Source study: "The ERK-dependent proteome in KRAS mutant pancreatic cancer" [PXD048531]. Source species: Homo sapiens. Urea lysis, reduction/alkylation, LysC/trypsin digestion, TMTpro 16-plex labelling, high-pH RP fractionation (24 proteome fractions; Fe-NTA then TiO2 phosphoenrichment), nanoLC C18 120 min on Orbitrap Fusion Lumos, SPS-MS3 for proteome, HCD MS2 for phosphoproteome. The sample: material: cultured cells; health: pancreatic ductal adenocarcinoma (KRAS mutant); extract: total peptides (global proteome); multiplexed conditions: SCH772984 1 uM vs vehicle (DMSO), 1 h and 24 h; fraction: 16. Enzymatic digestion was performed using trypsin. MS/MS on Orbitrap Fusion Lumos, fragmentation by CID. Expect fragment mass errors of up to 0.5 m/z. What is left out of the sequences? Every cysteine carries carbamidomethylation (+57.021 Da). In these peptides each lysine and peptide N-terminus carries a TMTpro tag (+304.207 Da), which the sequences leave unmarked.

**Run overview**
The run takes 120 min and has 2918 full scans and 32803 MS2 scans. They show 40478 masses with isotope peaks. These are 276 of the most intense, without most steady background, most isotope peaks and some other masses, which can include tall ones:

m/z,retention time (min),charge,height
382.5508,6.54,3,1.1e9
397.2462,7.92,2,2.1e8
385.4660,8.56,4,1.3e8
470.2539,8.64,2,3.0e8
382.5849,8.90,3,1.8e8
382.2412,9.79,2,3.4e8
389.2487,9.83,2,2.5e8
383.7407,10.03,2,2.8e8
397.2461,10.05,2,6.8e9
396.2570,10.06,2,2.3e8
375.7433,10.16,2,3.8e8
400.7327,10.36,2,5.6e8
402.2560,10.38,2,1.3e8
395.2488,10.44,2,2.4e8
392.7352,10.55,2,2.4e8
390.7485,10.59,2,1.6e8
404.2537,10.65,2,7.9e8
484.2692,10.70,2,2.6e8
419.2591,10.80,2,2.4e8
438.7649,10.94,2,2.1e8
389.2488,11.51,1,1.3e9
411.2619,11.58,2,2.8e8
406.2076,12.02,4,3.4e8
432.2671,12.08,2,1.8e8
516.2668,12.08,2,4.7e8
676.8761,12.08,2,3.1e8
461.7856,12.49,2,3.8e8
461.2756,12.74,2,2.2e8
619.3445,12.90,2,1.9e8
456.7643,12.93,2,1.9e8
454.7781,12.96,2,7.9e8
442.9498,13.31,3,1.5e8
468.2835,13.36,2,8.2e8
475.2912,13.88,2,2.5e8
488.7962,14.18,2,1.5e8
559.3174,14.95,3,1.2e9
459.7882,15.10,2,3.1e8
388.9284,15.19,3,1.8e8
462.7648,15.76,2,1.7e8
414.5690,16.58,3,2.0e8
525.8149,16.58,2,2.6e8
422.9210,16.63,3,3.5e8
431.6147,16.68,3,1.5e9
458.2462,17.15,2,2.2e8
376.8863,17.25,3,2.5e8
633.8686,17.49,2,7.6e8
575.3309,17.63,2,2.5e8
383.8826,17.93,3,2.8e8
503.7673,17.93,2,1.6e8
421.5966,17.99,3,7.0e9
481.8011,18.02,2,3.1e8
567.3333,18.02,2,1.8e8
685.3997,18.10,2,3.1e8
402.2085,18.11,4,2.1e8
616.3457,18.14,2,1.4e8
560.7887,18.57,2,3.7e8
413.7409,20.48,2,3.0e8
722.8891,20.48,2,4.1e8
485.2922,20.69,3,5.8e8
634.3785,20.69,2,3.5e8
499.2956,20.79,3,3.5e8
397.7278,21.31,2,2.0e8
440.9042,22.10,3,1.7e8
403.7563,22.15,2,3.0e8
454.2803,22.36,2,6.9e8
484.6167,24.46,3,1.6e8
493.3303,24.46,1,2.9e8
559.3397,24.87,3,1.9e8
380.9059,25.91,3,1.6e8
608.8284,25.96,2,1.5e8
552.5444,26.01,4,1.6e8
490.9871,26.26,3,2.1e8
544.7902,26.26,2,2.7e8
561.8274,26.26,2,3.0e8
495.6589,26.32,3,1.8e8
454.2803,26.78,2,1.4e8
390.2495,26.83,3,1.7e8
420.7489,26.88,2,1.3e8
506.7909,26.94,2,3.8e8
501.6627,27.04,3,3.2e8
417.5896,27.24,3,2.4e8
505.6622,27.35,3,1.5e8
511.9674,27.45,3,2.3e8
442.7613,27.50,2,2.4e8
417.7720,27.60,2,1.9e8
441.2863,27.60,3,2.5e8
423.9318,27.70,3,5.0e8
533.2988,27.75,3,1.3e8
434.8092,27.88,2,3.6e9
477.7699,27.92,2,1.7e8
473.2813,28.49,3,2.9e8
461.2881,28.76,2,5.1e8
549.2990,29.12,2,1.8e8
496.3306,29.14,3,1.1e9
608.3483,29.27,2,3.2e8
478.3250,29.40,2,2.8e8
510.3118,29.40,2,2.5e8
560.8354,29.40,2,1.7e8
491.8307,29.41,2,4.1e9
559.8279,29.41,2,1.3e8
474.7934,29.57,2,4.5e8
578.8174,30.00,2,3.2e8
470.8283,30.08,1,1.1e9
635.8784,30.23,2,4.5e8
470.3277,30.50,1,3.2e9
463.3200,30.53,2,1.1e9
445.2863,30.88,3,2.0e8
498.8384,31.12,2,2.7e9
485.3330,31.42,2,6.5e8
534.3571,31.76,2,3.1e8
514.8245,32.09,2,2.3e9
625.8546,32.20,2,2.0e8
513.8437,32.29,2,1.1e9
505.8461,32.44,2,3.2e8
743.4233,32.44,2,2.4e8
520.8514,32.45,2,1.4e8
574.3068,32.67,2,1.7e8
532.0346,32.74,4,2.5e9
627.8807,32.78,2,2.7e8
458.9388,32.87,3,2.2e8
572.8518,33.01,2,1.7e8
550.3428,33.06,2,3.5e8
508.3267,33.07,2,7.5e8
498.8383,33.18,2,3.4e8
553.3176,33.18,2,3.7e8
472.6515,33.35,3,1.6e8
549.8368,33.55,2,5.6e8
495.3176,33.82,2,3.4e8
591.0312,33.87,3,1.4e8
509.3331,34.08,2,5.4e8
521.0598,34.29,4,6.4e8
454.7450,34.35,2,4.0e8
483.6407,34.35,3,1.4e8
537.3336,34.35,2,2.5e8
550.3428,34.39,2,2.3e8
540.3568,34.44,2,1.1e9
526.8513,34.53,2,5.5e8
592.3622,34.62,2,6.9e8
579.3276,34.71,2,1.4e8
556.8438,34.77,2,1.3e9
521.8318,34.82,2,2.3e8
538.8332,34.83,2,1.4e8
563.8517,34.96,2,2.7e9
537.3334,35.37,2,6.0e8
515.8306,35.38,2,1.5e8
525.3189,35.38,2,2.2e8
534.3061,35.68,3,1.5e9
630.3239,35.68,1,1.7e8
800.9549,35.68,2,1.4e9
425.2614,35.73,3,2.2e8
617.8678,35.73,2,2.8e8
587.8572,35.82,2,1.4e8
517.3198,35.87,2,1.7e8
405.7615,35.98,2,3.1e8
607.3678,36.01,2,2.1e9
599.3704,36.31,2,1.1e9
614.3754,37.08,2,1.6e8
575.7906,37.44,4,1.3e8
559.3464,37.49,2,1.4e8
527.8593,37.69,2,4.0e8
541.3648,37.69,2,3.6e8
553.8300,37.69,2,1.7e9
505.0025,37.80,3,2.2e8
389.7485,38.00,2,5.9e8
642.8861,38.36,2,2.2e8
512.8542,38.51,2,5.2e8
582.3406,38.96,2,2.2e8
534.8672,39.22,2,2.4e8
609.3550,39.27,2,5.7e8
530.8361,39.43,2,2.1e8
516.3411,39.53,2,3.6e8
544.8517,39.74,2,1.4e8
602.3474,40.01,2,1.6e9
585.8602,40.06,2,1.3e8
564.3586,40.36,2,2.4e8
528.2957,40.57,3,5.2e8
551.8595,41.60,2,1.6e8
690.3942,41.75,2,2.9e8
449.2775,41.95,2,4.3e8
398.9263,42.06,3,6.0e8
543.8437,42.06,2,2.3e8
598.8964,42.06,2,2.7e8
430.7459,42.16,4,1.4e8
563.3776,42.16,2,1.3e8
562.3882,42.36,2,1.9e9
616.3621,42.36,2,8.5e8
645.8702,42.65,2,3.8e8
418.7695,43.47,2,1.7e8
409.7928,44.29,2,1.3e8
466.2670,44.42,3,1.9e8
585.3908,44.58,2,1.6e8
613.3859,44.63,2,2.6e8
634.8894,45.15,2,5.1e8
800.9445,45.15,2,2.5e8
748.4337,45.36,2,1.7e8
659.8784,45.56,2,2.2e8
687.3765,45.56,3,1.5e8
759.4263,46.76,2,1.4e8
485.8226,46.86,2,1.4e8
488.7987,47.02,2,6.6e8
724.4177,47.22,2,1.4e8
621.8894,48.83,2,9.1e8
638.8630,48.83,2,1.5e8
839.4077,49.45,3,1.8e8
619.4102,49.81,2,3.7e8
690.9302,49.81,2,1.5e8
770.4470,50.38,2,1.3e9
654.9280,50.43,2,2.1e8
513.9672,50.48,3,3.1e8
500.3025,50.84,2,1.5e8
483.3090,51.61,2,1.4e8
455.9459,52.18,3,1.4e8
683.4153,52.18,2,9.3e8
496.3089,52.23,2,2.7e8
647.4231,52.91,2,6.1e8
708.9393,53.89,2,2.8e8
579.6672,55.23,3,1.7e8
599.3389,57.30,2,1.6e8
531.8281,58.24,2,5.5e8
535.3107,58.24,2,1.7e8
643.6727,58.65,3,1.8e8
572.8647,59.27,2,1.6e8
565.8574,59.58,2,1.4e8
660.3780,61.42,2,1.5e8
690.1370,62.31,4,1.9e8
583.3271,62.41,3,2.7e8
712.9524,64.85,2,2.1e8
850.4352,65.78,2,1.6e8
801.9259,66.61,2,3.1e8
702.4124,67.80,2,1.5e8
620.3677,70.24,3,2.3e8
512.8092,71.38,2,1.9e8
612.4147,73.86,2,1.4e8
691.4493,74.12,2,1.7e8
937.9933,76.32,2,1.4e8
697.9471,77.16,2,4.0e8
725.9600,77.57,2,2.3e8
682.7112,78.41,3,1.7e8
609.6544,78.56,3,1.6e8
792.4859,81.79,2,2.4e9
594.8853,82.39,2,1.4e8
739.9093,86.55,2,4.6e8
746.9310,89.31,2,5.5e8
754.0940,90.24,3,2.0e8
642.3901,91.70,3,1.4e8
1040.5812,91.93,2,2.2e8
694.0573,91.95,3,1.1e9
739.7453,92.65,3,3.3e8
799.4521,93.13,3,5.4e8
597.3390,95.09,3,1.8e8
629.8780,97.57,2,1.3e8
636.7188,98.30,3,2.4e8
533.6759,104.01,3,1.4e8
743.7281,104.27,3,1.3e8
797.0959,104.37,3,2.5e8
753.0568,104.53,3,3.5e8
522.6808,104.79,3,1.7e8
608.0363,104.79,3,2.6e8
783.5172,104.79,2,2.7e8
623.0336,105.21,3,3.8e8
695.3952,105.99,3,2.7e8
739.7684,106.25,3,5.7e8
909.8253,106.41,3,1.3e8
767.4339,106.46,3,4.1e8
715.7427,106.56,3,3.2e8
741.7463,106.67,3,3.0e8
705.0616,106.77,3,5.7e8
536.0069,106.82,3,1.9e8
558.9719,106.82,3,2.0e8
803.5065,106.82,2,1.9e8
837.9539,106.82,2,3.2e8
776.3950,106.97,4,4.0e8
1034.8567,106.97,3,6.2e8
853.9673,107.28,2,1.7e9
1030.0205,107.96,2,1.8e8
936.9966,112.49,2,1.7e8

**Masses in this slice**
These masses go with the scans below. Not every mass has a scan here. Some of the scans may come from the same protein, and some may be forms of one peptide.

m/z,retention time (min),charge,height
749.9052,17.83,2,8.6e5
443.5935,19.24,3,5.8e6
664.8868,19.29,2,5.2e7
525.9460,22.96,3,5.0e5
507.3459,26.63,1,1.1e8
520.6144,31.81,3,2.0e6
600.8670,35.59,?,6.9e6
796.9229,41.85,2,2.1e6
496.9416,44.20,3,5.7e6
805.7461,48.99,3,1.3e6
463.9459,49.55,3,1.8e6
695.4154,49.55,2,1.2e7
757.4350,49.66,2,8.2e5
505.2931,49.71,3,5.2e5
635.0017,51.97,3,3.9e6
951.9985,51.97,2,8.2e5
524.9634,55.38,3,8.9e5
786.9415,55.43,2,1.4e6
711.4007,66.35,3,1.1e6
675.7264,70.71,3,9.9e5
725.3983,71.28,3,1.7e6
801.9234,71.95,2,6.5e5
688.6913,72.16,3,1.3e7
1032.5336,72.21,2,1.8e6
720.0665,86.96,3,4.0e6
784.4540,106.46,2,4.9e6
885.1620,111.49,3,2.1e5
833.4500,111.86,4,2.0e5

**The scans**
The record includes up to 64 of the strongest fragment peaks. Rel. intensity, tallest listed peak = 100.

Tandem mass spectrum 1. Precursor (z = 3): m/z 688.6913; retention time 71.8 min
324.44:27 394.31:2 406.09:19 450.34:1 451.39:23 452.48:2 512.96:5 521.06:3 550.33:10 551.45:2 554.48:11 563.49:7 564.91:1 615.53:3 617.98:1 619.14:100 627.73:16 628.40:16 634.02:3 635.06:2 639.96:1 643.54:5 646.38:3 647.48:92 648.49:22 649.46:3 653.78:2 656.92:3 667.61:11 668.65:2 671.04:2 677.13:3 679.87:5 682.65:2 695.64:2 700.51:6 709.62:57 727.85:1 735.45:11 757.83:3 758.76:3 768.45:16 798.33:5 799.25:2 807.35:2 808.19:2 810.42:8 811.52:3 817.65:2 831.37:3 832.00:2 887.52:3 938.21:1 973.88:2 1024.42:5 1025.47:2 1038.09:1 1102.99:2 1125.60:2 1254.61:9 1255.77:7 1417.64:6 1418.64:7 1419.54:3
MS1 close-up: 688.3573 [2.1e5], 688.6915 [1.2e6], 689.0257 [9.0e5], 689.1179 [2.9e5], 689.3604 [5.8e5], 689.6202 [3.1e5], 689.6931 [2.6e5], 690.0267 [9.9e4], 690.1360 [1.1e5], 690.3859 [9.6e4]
Ranking:
- AFDCPETEYPVK	99%
Identified fragments: 324.44 y3(2+) | 406.09 y4(2+) | 451.39 y1 | 452.48 y1 13C | 521.06 y6(2+) | 550.33 y2 | 551.45 y2 13C | 554.48 b7-H2O(2+) | 563.49 b7(2+) | 619.14 b8-H2O(2+) | 627.73 b8(2+) | 634.02 y8(2+) | 647.48 y3 | 648.49 y3 13C | 709.62 b9(2+) | 757.83 b10(2+) | 798.33 b4 | 799.25 b4 13C | 807.35 b11(2+) | 810.42 y4 | 811.52 y4 13C | 1024.42 b6 | 1025.47 b6 13C | 1125.60 b7 | 1254.61 b8 | 1255.77 b8 13C | 1417.64 b9

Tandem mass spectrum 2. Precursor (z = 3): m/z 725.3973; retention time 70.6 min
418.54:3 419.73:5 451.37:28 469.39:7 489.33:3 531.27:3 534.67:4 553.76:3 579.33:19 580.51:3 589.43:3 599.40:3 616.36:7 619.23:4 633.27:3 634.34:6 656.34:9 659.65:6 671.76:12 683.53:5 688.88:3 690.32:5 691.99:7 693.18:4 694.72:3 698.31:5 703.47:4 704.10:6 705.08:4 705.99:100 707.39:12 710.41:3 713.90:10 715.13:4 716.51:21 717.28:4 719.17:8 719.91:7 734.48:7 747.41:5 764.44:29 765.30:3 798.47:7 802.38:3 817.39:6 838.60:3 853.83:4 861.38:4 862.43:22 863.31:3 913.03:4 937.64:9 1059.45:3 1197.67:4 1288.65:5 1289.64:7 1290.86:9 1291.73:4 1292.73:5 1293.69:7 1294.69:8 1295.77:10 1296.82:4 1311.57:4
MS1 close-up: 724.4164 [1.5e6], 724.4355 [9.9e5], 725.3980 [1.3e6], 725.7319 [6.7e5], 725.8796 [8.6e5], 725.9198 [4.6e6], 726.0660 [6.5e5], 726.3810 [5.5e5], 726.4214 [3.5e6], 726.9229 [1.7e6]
Ranking:
- ISSM[+15.9949]VVMENVGQQK	99%
Identified fragments: 451.37 y1 | 553.76 y7(2+) | 579.33 y2 | 580.51 y2 13C | 599.40 b8(2+) | 656.34 b9(2+) | 705.99 b10(2+) | 707.39 y3 | 734.48 b11(2+) | 747.41 y4-NH3 | 764.44 y4 | 765.30 y4 13C | 798.47 b12(2+) | 838.60 b5 | 862.43 b13(2+) | 937.64 b6 | 1197.67 b8 | 1293.69 b9-H2O | 1311.57 b9

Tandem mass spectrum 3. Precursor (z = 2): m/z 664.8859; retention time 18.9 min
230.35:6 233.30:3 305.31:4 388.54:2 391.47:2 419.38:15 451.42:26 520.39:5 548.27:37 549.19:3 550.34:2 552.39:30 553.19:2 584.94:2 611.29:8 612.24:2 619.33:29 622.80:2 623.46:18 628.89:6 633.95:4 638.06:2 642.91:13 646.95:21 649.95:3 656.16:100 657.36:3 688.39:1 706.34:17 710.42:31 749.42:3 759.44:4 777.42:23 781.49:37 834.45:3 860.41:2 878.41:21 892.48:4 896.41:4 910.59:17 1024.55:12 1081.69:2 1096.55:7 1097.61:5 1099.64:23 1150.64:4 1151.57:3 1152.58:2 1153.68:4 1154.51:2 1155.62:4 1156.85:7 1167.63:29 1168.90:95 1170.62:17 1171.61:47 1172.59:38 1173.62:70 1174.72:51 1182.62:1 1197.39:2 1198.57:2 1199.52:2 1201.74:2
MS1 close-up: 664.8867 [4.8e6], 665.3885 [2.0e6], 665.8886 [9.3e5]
Ranking:
- NEASATK	99%
Identified fragments: 419.38 b1 | 451.42 y1 | 520.39 a2 | 548.27 b2 | 549.19 b2 13C | 552.39 y2 | 553.19 y2 13C | 619.33 b3 | 623.46 y3 | 656.16 precursor-H2O(2+) | 688.39 b4-H2O | 706.34 b4 | 710.42 y4 | 749.42 a5 | 759.44 b5-H2O | 777.42 b5 | 781.49 y5 | 860.41 b6-H2O | 878.41 b6 | 892.48 y6-H2O | 910.59 y6

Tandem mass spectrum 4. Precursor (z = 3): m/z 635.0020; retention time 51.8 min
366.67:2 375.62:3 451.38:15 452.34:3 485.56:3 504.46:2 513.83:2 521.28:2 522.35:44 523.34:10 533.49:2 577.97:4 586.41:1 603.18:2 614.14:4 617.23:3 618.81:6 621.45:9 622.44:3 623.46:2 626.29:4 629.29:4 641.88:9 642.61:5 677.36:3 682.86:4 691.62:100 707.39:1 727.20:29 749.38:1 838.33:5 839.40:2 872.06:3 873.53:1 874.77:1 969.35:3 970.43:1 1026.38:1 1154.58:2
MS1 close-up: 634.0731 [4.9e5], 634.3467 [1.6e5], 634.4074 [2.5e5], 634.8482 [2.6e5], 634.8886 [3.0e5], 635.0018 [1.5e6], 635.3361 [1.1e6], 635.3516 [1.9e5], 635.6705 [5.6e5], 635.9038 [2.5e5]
Ranking:
- EGDTMMGQQVAK	99%
Identified fragments: 451.38 y1 | 452.34 y1 13C | 485.56 b6(2+) | 513.83 b7(2+) | 522.35 y2 | 523.34 y2 13C | 533.49 y7(2+) | 577.97 b8(2+) | 621.45 y3 | 622.44 y3 13C | 629.29 precursor-H2O(3+) | 641.88 b9(2+) | 691.62 b10(2+) | 707.39 b4 | 727.20 b11(2+) or y11-NH3(2+) | 838.33 b5 | 839.40 b5 13C | 969.35 b6 | 970.43 b6 13C | 1026.38 b7 | 1154.58 b8

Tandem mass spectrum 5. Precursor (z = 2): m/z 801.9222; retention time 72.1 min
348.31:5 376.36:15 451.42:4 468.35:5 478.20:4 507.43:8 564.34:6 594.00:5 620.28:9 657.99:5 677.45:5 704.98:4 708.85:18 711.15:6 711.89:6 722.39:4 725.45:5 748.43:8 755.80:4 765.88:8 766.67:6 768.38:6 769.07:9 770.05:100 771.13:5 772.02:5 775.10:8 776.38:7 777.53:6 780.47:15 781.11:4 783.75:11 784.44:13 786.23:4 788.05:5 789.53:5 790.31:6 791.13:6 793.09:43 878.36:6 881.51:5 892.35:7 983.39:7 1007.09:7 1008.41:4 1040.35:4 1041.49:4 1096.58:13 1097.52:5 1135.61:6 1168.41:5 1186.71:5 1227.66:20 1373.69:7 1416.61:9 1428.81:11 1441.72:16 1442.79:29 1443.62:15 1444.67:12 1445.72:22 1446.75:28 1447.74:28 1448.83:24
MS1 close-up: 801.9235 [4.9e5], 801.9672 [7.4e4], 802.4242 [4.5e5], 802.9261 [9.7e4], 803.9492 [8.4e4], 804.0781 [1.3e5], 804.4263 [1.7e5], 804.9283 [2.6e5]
Ranking:
- AMGFSQGGQFLR	99%
Identified fragments: 348.31 a1 | 376.36 b1 | 507.43 b2 | 564.34 b3 | 620.28 y5 | 677.45 y6 | 780.47 b5-H2O | 793.09 precursor-H2O(2+) | 1096.58 y10 | 1097.52 y10 13C | 1227.66 y11 | 1428.81 b11

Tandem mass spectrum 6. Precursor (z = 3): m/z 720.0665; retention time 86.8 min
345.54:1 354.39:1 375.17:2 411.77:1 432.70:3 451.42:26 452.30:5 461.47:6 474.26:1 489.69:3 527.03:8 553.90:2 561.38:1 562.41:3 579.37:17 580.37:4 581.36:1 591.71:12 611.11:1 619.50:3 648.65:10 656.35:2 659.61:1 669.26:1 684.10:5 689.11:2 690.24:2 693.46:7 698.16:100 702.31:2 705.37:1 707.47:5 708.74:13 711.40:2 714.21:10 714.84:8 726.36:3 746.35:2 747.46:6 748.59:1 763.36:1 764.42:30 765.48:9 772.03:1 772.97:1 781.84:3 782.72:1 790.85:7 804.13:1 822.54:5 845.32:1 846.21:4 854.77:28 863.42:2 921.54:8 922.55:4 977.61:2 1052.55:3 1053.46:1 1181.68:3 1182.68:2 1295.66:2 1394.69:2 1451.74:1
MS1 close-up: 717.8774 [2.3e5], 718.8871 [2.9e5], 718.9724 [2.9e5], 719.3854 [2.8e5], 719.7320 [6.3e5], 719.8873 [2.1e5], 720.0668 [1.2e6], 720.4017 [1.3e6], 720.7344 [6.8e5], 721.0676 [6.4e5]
Compared with scan 2, the neutral mass is about 15.99 Da lighter. Recurring here: scan 2's y1, y2, y3 and y4. Shifted by that mass, divided by the ion's charge: that scan's b5 to 822.54, b6 to 921.54, b8 to 1181.68, b8(2+) to 591.71, b9 to 1295.66.
Ranking:
- ISSMVVMENVGQQK	99%
Identified fragments: 451.42 y1 | 452.30 y1 13C | 527.03 b7(2+) | 562.41 y2-NH3 | 579.37 y2 | 580.37 y2 13C | 591.71 b8(2+) | 619.50 y8(2+) | 648.65 b9(2+) | 689.11 b10-H2O(2+) | 698.16 b10(2+) | 707.47 y3 | 714.21 precursor-H2O(3+) | 726.36 b11(2+) | 747.46 y4-NH3 | 748.59 y4-NH3 13C | 764.42 y4 | 765.48 y4 13C | 822.54 b5 | 854.77 b13(2+) | 921.54 b6 | 922.55 b6 13C | 1052.55 b7 | 1053.46 b7 13C | 1181.68 b8 | 1182.68 b8 13C | 1295.66 b9 | 1451.74 b11

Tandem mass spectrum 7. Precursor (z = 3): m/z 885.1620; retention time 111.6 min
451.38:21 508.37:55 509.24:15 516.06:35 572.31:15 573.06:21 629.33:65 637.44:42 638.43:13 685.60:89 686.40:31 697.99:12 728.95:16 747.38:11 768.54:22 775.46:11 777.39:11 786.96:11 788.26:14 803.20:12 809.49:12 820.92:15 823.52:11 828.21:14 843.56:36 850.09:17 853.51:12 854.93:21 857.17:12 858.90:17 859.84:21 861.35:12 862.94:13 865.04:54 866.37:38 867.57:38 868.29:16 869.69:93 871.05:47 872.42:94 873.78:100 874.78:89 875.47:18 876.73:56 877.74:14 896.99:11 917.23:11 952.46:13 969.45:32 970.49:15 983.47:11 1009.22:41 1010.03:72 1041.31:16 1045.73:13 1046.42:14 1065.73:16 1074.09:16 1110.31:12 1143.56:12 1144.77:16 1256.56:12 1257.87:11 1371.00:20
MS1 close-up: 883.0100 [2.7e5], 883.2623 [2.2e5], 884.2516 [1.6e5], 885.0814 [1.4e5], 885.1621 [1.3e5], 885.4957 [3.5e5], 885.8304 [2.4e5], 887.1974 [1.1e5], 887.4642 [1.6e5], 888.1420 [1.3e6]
Ranking:
- LQN[+0.9840]GLQALLISDLSNMEGK	80%
Identified fragments: 451.38 y1 | 508.37 y2 | 509.24 y2 13C | 629.33 b9(2+) | 637.44 y3 | 638.43 y3 13C | 685.60 b10(2+) | 728.95 b11(2+) | 768.54 y4 | 969.45 y6 | 970.49 y6 13C | 1009.22 b16(2+) | 1045.73 y17-H2O(2+)

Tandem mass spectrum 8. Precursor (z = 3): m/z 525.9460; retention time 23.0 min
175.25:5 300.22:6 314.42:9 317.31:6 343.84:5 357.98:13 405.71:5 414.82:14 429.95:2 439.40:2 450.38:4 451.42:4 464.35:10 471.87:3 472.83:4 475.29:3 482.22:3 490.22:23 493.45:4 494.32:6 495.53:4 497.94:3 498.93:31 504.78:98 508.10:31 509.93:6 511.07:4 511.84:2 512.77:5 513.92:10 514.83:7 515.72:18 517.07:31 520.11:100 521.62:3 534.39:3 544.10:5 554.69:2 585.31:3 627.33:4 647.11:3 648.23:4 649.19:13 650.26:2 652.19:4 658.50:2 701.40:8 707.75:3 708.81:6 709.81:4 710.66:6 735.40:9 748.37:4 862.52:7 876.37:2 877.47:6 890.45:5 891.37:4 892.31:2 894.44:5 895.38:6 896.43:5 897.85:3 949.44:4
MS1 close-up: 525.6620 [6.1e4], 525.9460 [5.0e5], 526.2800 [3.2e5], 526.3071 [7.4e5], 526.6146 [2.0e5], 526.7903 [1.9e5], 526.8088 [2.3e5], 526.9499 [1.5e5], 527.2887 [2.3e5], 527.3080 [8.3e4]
Ranking:
- GQHSNVDM[+15.9949]LVR	99%
Identified fragments: 314.42 b3(2+) | 357.98 b4(2+) | 414.82 b5(2+) | 464.35 b6(2+) | 475.29 y8(2+) | 490.22 b2 | 520.11 precursor-H2O(3+) | 534.39 y4 | 627.33 b3 | 649.19 y5 | 650.26 y5 13C | 701.40 b10(2+) | 748.37 y6 | 862.52 y7 | 949.44 y8

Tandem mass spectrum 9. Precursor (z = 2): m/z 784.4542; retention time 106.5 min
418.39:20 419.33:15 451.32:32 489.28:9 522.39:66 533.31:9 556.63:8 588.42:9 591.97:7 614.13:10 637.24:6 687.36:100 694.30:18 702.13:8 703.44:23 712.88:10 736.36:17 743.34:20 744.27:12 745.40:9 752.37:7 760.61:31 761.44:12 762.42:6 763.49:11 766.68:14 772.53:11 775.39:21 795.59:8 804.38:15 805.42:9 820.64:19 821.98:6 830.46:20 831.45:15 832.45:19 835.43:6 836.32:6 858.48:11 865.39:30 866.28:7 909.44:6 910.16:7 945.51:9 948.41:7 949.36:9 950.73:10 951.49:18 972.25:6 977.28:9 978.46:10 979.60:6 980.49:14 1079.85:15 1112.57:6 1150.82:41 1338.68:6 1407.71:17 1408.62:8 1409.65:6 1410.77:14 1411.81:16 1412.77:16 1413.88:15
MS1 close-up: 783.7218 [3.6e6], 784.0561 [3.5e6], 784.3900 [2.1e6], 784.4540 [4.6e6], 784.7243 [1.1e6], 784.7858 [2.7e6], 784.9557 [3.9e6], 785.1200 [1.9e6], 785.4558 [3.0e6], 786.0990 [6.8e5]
Ranking:
- IAVDELFTSLR	99%
Identified fragments: 418.39 b1 | 489.28 b2 | 588.42 b3 | 703.44 b4 | 736.36 y6 | 775.39 precursor-H2O(2+) | 832.45 b5 | 865.39 y7 | 866.28 y7 13C | 945.51 b6 | 980.49 y8 | 1150.82 y10

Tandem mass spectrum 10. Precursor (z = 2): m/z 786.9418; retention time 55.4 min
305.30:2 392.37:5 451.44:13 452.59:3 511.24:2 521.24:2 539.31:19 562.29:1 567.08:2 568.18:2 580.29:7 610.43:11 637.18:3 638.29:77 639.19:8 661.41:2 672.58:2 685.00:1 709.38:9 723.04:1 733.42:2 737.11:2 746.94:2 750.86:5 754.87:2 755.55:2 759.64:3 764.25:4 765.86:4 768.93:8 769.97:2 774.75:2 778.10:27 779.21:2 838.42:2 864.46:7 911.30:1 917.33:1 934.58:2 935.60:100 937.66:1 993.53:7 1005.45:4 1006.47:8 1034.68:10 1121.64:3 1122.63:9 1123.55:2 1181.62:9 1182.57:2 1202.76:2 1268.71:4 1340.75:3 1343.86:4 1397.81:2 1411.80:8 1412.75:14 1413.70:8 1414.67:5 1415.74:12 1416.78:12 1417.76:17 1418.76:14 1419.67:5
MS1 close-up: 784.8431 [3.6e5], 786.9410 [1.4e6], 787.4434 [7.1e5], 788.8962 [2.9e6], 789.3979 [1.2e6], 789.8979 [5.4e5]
Ranking:
- SFVPEEEK	99%
Identified fragments: 392.37 b1 | 451.44 y1 | 452.59 y1 13C | 539.31 b2 | 580.29 y2 | 610.43 a3 | 638.29 b3 | 639.19 b3 13C | 709.38 y3 | 778.10 precursor-H2O(2+) | 838.42 y4 | 864.46 b5 | 935.60 y5 | 993.53 b6 | 1034.68 y6 | 1122.63 b7 | 1123.55 b7 13C | 1181.62 y7 | 1182.57 y7 13C

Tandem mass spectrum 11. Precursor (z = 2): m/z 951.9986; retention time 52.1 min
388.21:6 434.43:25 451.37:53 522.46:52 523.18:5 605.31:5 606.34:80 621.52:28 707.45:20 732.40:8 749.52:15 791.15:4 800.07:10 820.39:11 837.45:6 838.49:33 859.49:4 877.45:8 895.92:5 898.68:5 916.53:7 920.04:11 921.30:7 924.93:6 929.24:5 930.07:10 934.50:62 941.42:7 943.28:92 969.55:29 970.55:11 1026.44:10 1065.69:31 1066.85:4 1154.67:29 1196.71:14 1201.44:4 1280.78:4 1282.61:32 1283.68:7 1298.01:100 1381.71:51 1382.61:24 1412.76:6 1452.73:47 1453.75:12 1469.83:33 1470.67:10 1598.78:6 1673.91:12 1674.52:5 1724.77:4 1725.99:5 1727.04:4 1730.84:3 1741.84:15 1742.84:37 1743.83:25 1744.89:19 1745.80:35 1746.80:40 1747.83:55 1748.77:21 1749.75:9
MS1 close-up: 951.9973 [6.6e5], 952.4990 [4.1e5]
The same neutral mass as scan 4, in a different charge state and at about the same time. The peaks in common include that scan's b4, b5, b6, b7, b8, y1, y2 and y3.
Ranking:
- EGDTMMGQQVAK	99%
Identified fragments: 434.43 b1 | 451.37 y1 | 522.46 y2 | 606.34 b3 | 621.52 y3 | 707.45 b4 | 749.52 y4 | 820.39 b5-H2O | 838.49 b5 | 877.45 y5 | 934.50 y6 | 943.28 precursor-H2O(2+) | 969.55 b6 | 970.55 b6 13C | 1026.44 b7 | 1065.69 y7 | 1066.85 y7 13C | 1154.67 b8 | 1196.71 y8 | 1280.78 y9-NH3 | 1282.61 b9 | 1283.68 b9 13C | 1298.01 y9 | 1381.71 b10 | 1382.61 b10 13C | 1412.76 y10 | 1452.73 b11 | 1453.75 b11 13C | 1469.83 y11 | 1470.67 y11 13C

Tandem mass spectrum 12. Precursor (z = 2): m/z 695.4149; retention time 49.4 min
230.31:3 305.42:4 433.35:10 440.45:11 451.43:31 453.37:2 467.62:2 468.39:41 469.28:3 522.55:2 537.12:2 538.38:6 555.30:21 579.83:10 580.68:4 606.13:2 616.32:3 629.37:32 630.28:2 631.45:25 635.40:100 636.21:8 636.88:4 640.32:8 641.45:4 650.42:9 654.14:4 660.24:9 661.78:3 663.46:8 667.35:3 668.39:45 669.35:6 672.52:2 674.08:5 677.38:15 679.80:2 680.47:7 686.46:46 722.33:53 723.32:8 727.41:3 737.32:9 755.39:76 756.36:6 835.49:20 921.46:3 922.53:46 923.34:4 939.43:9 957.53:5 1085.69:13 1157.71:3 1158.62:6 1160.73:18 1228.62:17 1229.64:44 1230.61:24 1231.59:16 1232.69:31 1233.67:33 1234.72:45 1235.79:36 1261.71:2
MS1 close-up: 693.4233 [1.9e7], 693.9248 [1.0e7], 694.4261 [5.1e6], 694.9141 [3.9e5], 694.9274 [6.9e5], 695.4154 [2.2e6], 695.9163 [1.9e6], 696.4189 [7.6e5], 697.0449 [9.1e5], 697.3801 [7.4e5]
Ranking:
- YSLSPSK	99%
Identified fragments: 433.35 y1-H2O | 451.43 y1 | 468.39 b1 | 469.28 b1 13C | 538.38 y2 | 555.30 b2 | 635.40 y3 | 636.21 y3 13C | 640.32 a3 | 650.42 b3-H2O | 668.39 b3 | 669.35 b3 13C | 686.46 precursor-H2O(2+) | 722.33 y4 | 723.32 y4 13C | 727.41 a4 | 737.32 b4-H2O | 755.39 b4 | 756.36 b4 13C | 835.49 y5 | 921.46 b6-H2O | 922.53 y6 | 923.34 y6 13C | 939.43 b6

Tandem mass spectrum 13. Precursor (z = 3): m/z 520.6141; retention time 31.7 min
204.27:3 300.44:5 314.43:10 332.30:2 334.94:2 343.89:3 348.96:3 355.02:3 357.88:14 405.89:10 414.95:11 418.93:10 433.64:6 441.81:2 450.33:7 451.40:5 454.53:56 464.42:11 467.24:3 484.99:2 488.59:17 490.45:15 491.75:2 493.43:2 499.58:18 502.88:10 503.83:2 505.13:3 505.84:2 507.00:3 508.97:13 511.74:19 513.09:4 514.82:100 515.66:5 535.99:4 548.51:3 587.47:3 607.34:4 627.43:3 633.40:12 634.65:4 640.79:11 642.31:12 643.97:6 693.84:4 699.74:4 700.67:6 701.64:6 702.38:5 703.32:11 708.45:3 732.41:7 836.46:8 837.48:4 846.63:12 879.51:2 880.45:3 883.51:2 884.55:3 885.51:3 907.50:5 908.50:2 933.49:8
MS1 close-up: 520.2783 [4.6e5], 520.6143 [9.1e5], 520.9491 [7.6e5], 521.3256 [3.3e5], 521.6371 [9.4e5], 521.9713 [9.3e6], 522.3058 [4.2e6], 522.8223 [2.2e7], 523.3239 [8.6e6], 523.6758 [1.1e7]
Compared with scan 8, the neutral mass is about 16.00 Da lighter. Shared peaks include scan 8's b2, b3, b3(2+) and b6(2+). Moved by the same mass, divided by the ion's charge: that scan's y5 to 633.40, y6 to 732.41, y7 to 846.63, y8 to 933.49, y8(2+) to 467.24.
Ranking:
- GQHSNVDMLVR	99%
Identified fragments: 314.43 b3(2+) | 405.89 b5-H2O(2+) | 414.95 b5(2+) or y7-H2O(2+) | 464.42 b6(2+) | 467.24 y8(2+) | 490.45 b2 | 514.82 precursor-H2O(3+) | 535.99 y9(2+) | 587.47 b8(2+) | 627.43 b3 | 633.40 y5 | 643.97 b9(2+) | 732.41 y6 | 846.63 y7 | 933.49 y8

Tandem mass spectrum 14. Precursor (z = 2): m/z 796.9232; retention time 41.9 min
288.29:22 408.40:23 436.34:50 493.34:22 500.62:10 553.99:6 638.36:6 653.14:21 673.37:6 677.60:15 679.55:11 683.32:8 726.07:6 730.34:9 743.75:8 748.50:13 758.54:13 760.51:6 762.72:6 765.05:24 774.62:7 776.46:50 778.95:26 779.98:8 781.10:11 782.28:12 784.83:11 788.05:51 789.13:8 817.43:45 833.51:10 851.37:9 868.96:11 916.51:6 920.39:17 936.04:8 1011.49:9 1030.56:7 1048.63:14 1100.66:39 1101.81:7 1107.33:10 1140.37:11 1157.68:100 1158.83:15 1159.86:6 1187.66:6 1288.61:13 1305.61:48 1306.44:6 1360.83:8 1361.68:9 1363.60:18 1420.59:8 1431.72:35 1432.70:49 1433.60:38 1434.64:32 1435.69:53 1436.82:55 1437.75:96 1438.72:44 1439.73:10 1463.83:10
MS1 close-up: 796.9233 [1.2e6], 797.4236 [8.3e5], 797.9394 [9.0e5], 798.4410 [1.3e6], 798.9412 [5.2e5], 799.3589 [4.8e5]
Ranking:
- MGPSVGSQQELR	99%
Identified fragments: 288.29 y2 | 408.40 a1 | 436.34 b1 | 493.34 b2 | 673.37 y5 | 677.60 b4 | 748.50 a5 | 758.54 b5-H2O | 760.51 y6 | 776.46 b5 | 788.05 precursor-H2O(2+) | 817.43 y7 | 833.51 b6 | 916.51 y8 | 1030.56 b8-H2O | 1048.63 b8 | 1100.66 y10 | 1101.81 y10 13C | 1157.68 y11 | 1158.83 y11 13C | 1288.61 b10-NH3 | 1305.61 b10 | 1306.44 b10 13C

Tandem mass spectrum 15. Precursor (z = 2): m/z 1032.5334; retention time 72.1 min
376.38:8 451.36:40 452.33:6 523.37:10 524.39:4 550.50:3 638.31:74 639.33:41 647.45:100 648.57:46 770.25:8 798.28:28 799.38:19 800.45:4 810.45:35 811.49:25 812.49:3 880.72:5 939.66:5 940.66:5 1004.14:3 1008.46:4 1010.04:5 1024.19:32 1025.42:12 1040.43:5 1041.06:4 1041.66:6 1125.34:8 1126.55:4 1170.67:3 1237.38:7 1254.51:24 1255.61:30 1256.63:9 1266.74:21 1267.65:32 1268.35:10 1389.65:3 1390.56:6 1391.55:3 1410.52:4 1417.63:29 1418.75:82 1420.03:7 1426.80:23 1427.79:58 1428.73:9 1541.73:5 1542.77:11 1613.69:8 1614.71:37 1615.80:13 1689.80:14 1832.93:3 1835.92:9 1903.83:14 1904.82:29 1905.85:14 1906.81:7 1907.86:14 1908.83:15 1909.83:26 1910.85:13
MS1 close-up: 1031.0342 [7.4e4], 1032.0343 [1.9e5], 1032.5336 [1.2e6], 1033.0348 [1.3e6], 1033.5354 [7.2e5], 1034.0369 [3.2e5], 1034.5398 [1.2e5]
The same neutral mass as scan 1, in a different charge state and at about the same time. Shared peaks include that scan's b4, b7, b8, b9, y1, y2, y3 and y4.
Ranking:
- AFDCPETEYPVK	99%
Identified fragments: 376.38 b1 | 451.36 y1 | 452.33 y1 13C | 523.37 b2 | 524.39 b2 13C | 550.50 y2 | 638.31 b3 | 647.45 y3 | 648.57 y3 13C | 770.25 a4 | 798.28 b4 | 799.38 b4 13C | 810.45 y4 | 939.66 y5 | 1040.43 y6 | 1125.34 b7 | 1254.51 b8 | 1266.74 y8 | 1389.65 a9 | 1417.63 b9 | 1426.80 y9 | 1541.73 y10 | 1613.69 b11

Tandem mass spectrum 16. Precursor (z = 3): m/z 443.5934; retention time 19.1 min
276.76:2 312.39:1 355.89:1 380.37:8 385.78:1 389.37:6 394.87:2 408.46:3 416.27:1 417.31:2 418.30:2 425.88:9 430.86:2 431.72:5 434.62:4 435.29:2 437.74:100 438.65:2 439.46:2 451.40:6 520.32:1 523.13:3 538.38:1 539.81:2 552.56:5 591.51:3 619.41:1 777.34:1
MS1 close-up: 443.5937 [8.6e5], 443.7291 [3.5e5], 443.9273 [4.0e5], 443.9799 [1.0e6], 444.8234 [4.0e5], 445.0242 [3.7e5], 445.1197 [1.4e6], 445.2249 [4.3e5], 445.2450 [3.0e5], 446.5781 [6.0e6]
Ranking:
- NEASATK	90%
Identified fragments: 276.76 y2(2+) | 380.37 b5-H2O(2+) | 389.37 b5(2+) | 437.74 precursor-H2O(3+) | 451.40 y1 | 552.56 y2 | 591.51 a3

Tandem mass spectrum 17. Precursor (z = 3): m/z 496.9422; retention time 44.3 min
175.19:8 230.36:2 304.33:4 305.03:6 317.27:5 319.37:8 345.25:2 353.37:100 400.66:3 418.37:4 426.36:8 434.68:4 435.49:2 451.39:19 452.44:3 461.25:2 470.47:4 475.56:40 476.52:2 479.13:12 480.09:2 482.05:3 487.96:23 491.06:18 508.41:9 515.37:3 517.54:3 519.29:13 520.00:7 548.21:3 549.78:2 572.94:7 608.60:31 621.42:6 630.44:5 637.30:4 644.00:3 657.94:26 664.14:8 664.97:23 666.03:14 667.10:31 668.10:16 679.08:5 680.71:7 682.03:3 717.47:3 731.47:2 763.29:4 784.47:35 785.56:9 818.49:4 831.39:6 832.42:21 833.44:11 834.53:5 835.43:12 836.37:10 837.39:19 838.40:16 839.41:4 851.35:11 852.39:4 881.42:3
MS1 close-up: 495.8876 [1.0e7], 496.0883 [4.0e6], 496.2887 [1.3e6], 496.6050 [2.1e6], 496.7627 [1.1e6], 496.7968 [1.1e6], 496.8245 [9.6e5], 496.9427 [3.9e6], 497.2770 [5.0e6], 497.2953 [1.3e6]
Ranking:
- REDYLYAVR	99%
Identified fragments: 175.19 y1 | 345.25 y3 | 353.37 b3(2+) | 434.68 b4(2+) | 461.25 b1 | 508.41 y4 | 572.94 b6(2+) | 608.60 b7(2+) | 621.42 y5 | 657.94 b8(2+) | 784.47 y6 | 785.56 y6 13C

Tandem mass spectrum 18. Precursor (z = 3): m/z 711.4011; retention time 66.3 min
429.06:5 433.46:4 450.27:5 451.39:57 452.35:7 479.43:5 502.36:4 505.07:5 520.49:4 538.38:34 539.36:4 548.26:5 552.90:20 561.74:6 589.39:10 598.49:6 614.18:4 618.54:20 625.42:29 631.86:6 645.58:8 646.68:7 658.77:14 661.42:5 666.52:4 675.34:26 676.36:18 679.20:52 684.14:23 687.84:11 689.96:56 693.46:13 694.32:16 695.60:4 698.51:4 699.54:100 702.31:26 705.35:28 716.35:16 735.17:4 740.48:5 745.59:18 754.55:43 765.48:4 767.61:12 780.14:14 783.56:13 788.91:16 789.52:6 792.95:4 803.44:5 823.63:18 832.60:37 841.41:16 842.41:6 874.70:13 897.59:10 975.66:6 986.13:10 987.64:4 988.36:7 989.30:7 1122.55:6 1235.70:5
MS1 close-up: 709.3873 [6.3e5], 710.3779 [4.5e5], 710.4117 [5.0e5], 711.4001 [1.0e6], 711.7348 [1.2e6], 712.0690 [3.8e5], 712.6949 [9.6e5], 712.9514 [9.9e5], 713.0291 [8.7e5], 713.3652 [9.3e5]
Ranking:
- QLGISATM[+15.9949]LNASSSK	99%
Identified fragments: 451.39 y1 | 452.35 y1 13C | 479.43 b7-H2O(2+) | 538.38 y2 | 539.36 y2 13C | 552.90 b8-H2O(2+) | 618.54 b9(2+) | 625.42 y3 | 666.52 b10-H2O(2+) | 675.34 b10(2+) | 698.51 b4-H2O | 699.54 b4-NH3 | 745.59 b12-H2O(2+) | 754.55 b12(2+) | 783.56 y5 | 788.91 b13-H2O(2+) | 803.44 b5 | 832.60 b14-H2O(2+) | 841.41 b14(2+) or y14-H2O(2+) | 874.70 b6 | 897.59 y6 | 975.66 b7 | 1122.55 b8 | 1235.70 b9

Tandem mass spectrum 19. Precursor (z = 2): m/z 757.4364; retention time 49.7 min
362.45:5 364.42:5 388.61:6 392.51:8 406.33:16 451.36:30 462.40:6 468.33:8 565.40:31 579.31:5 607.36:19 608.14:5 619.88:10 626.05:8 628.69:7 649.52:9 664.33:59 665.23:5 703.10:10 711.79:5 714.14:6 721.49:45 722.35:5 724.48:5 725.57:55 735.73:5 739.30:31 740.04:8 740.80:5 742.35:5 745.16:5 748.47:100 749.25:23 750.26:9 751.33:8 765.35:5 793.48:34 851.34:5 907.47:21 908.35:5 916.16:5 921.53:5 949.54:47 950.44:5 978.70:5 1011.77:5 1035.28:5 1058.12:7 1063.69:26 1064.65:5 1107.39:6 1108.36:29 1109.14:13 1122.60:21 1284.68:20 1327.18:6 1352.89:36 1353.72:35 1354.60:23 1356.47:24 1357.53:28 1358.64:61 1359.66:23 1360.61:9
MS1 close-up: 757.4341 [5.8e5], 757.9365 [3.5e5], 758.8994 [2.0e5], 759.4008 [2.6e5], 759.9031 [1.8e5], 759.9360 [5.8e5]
Ranking:
- SSGAWGVNK	99%
Identified fragments: 364.42 a1 | 451.36 y1 or a2 | 565.40 y2 | 607.36 b4 | 664.33 y3 | 665.23 y3 13C | 721.49 y4 | 722.35 y4 13C | 748.47 precursor-H2O(2+) | 793.48 b5 | 907.47 y5 | 908.35 y5 13C | 921.53 a7 | 949.54 b7 | 950.44 b7 13C | 978.70 y6 | 1063.69 b8 | 1064.65 b8 13C | 1122.60 y8

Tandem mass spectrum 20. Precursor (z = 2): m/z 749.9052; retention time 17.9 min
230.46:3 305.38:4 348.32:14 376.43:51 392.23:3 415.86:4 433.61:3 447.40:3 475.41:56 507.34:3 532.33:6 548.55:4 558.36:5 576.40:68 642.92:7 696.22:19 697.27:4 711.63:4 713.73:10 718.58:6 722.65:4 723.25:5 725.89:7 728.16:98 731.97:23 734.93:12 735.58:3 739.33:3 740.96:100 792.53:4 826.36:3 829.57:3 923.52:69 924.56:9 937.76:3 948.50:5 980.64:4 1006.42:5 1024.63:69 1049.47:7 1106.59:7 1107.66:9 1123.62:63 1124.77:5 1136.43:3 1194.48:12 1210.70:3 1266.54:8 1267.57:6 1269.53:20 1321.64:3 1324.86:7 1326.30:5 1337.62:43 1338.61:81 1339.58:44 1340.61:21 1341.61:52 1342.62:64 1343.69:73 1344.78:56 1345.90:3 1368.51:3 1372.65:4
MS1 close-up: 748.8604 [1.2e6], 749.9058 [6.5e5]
Ranking:
- AVTPSSTTSSTR	99%
Identified fragments: 348.32 a1 | 376.43 b1 | 447.40 a2 | 475.41 b2 | 548.55 a3 | 558.36 b3-H2O | 576.40 b3 | 739.33 y7 | 740.96 precursor-H2O(2+) | 826.36 y8 | 829.57 b6-H2O | 923.52 y9 | 924.56 y9 13C | 948.50 b7 | 1024.63 y10 | 1106.59 y11-NH3 | 1123.62 y11 | 1124.77 y11 13C | 1324.86 b11

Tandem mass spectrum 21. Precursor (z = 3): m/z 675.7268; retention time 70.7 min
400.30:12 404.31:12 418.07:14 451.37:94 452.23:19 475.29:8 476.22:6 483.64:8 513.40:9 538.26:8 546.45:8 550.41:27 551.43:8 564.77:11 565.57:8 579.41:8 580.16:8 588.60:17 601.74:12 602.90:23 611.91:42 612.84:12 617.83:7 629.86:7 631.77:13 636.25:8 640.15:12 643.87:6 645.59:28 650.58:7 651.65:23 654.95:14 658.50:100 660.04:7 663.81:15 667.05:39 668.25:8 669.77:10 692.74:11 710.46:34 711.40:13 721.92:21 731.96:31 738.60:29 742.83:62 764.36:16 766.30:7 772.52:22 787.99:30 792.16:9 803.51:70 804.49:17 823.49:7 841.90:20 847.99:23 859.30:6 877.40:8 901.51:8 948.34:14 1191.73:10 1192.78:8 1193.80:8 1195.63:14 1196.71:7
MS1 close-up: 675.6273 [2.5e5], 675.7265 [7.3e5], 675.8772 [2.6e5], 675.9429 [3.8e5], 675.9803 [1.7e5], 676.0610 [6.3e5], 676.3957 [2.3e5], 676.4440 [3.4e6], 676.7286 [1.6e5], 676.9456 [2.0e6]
Ranking:
- QLASVPSSQLCVK	98%
Identified fragments: 451.37 y1 | 452.23 y1 13C | 538.26 b8(2+) | 546.45 b2 | 550.41 y2 | 551.43 y2 13C | 601.74 b9(2+) | 611.91 y8(2+) | 658.50 b10(2+) | 669.77 precursor-H2O(3+) | 710.46 y3 | 711.40 y3 13C | 738.60 b11(2+) | 787.99 b12(2+) or y12-H2O(2+) | 803.51 b5 | 804.49 b5 13C | 823.49 y4

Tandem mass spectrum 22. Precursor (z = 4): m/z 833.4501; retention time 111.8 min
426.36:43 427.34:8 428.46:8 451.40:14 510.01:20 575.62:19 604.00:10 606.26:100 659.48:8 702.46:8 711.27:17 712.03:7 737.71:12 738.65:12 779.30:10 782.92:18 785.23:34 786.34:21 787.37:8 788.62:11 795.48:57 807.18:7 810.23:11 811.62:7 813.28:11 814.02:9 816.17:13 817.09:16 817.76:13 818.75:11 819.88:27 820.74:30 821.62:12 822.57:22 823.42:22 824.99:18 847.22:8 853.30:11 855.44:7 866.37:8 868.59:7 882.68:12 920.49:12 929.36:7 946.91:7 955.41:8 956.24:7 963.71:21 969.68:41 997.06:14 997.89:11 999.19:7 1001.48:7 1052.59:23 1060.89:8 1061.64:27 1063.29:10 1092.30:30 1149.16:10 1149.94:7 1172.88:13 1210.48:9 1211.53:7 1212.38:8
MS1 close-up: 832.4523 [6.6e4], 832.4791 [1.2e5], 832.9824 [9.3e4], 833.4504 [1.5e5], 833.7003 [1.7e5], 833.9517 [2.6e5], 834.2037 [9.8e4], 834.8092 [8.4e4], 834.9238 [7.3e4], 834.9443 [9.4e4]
Ranking:
- ALGILTYLGQSAAEAQTQPPWYQLPPGR	90%
Identified fragments: 426.36 y4 | 427.34 y4 13C | 606.26 y10(2+) | 659.48 b4 | 819.88 y14(2+) | 847.22 b14(2+) | 855.44 b6-H2O | 882.68 b15(2+) | 955.41 y17(2+) | 997.06 b17(2+) | 999.19 y18(2+) | 1063.29 y19(2+) | 1149.16 b20-H2O(2+) | 1210.48 y10 | 1211.53 y10 13C

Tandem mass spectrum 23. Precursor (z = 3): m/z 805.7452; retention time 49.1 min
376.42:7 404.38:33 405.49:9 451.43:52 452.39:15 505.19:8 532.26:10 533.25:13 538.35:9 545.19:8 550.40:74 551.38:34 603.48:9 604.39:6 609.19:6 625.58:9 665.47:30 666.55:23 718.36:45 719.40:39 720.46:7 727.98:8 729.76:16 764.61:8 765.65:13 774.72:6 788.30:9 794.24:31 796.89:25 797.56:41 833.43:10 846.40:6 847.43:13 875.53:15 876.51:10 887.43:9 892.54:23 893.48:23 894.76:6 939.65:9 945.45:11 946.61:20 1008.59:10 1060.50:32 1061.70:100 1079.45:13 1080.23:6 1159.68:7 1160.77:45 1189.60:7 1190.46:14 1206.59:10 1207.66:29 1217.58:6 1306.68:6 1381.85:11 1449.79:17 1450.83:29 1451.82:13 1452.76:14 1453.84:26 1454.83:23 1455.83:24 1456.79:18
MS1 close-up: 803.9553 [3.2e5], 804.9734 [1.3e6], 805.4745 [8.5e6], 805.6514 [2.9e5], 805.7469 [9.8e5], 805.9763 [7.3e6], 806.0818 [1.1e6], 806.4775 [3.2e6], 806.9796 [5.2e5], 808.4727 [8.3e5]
Ranking:
- SLSLQQQQDGDNGDSSK	99%
Identified fragments: 451.43 y1 | 452.39 y1 13C | 538.35 y2 | 625.58 y3 | 727.98 y11(2+) | 797.56 y5 | 833.43 b5 | 893.48 y6-H2O | 939.65 b15(2+) | 1008.59 y7-H2O | 1061.70 a7 | 1217.58 b8

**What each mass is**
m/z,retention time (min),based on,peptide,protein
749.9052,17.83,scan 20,AVTPSSTTSSTR,ADRM1
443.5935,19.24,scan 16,NEASATK,RANBP2
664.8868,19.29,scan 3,NEASATK,RANBP2
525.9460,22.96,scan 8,GQHSNVDM[+15.9949]LVR,PANK4
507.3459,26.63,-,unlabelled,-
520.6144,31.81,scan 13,GQHSNVDMLVR,PANK4
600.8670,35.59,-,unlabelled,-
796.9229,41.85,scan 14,MGPSVGSQQELR,BUB1
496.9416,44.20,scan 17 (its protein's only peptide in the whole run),REDYLYAVR,NDUFC2 (or a close relative) (rests on one peptide)
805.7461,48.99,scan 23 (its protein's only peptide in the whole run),SLSLQQQQDGDNGDSSK,USP47 (rests on one peptide)
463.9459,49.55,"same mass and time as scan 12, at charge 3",YSLSPSK,RANBP2 (or a close relative)
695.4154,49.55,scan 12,YSLSPSK,RANBP2 (or a close relative)
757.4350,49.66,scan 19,SSGAWGVNK,BUB1
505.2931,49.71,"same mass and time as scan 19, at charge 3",SSGAWGVNK,BUB1
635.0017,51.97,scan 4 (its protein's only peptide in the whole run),EGDTMMGQQVAK,PTGR1 (rests on one peptide)
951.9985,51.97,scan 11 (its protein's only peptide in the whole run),EGDTMMGQQVAK,PTGR1 (rests on one peptide)
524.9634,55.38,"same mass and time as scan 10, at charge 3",SFVPEEEK,PHF14
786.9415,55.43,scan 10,SFVPEEEK,PHF14
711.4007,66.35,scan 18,QLGISATM[+15.9949]LNASSSK,RECQL
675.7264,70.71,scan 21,QLASVPSSQLCVK,HECTD4
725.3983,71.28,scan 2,ISSM[+15.9949]VVMENVGQQK,RECQL
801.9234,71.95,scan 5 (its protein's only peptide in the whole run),AMGFSQGGQFLR,PPT1 (rests on one peptide)
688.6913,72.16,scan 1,AFDCPETEYPVK,NRDC
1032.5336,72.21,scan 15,AFDCPETEYPVK,NRDC
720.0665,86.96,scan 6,ISSMVVMENVGQQK,RECQL
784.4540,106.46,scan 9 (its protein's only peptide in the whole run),IAVDELFTSLR,SCFD2 (rests on one peptide)
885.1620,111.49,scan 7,LQN[+0.9840]GLQALLISDLSNMEGK (uncertain),"NRDC, if the peptide is right"
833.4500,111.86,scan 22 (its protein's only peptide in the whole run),ALGILTYLGQSAAEAQTQPPWYQLPPGR,LENG1 (rests on one peptide)

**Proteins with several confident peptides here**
- Scans 2, 6 and 18: 2 peptides of ATP-dependent DNA helicase Q1 (RECQL, P46063). These scans cover residues 153-167 and 426-439 of its 649 residues.
- Scans 3, 12 and 16: 2 peptides of E3 SUMO-protein ligase RanBP2 (RANBP2, P49792). These scans cover residues 785-791 and 1619-1625 of its 3224 residues. 1 of the peptides could also come from a close relative.
- Scans 14 and 19: 2 peptides of Mitotic checkpoint serine/threonine-protein kinase BUB1 (BUB1, O43683). These scans cover residues 325-336 and 510-518 of its 1085 residues.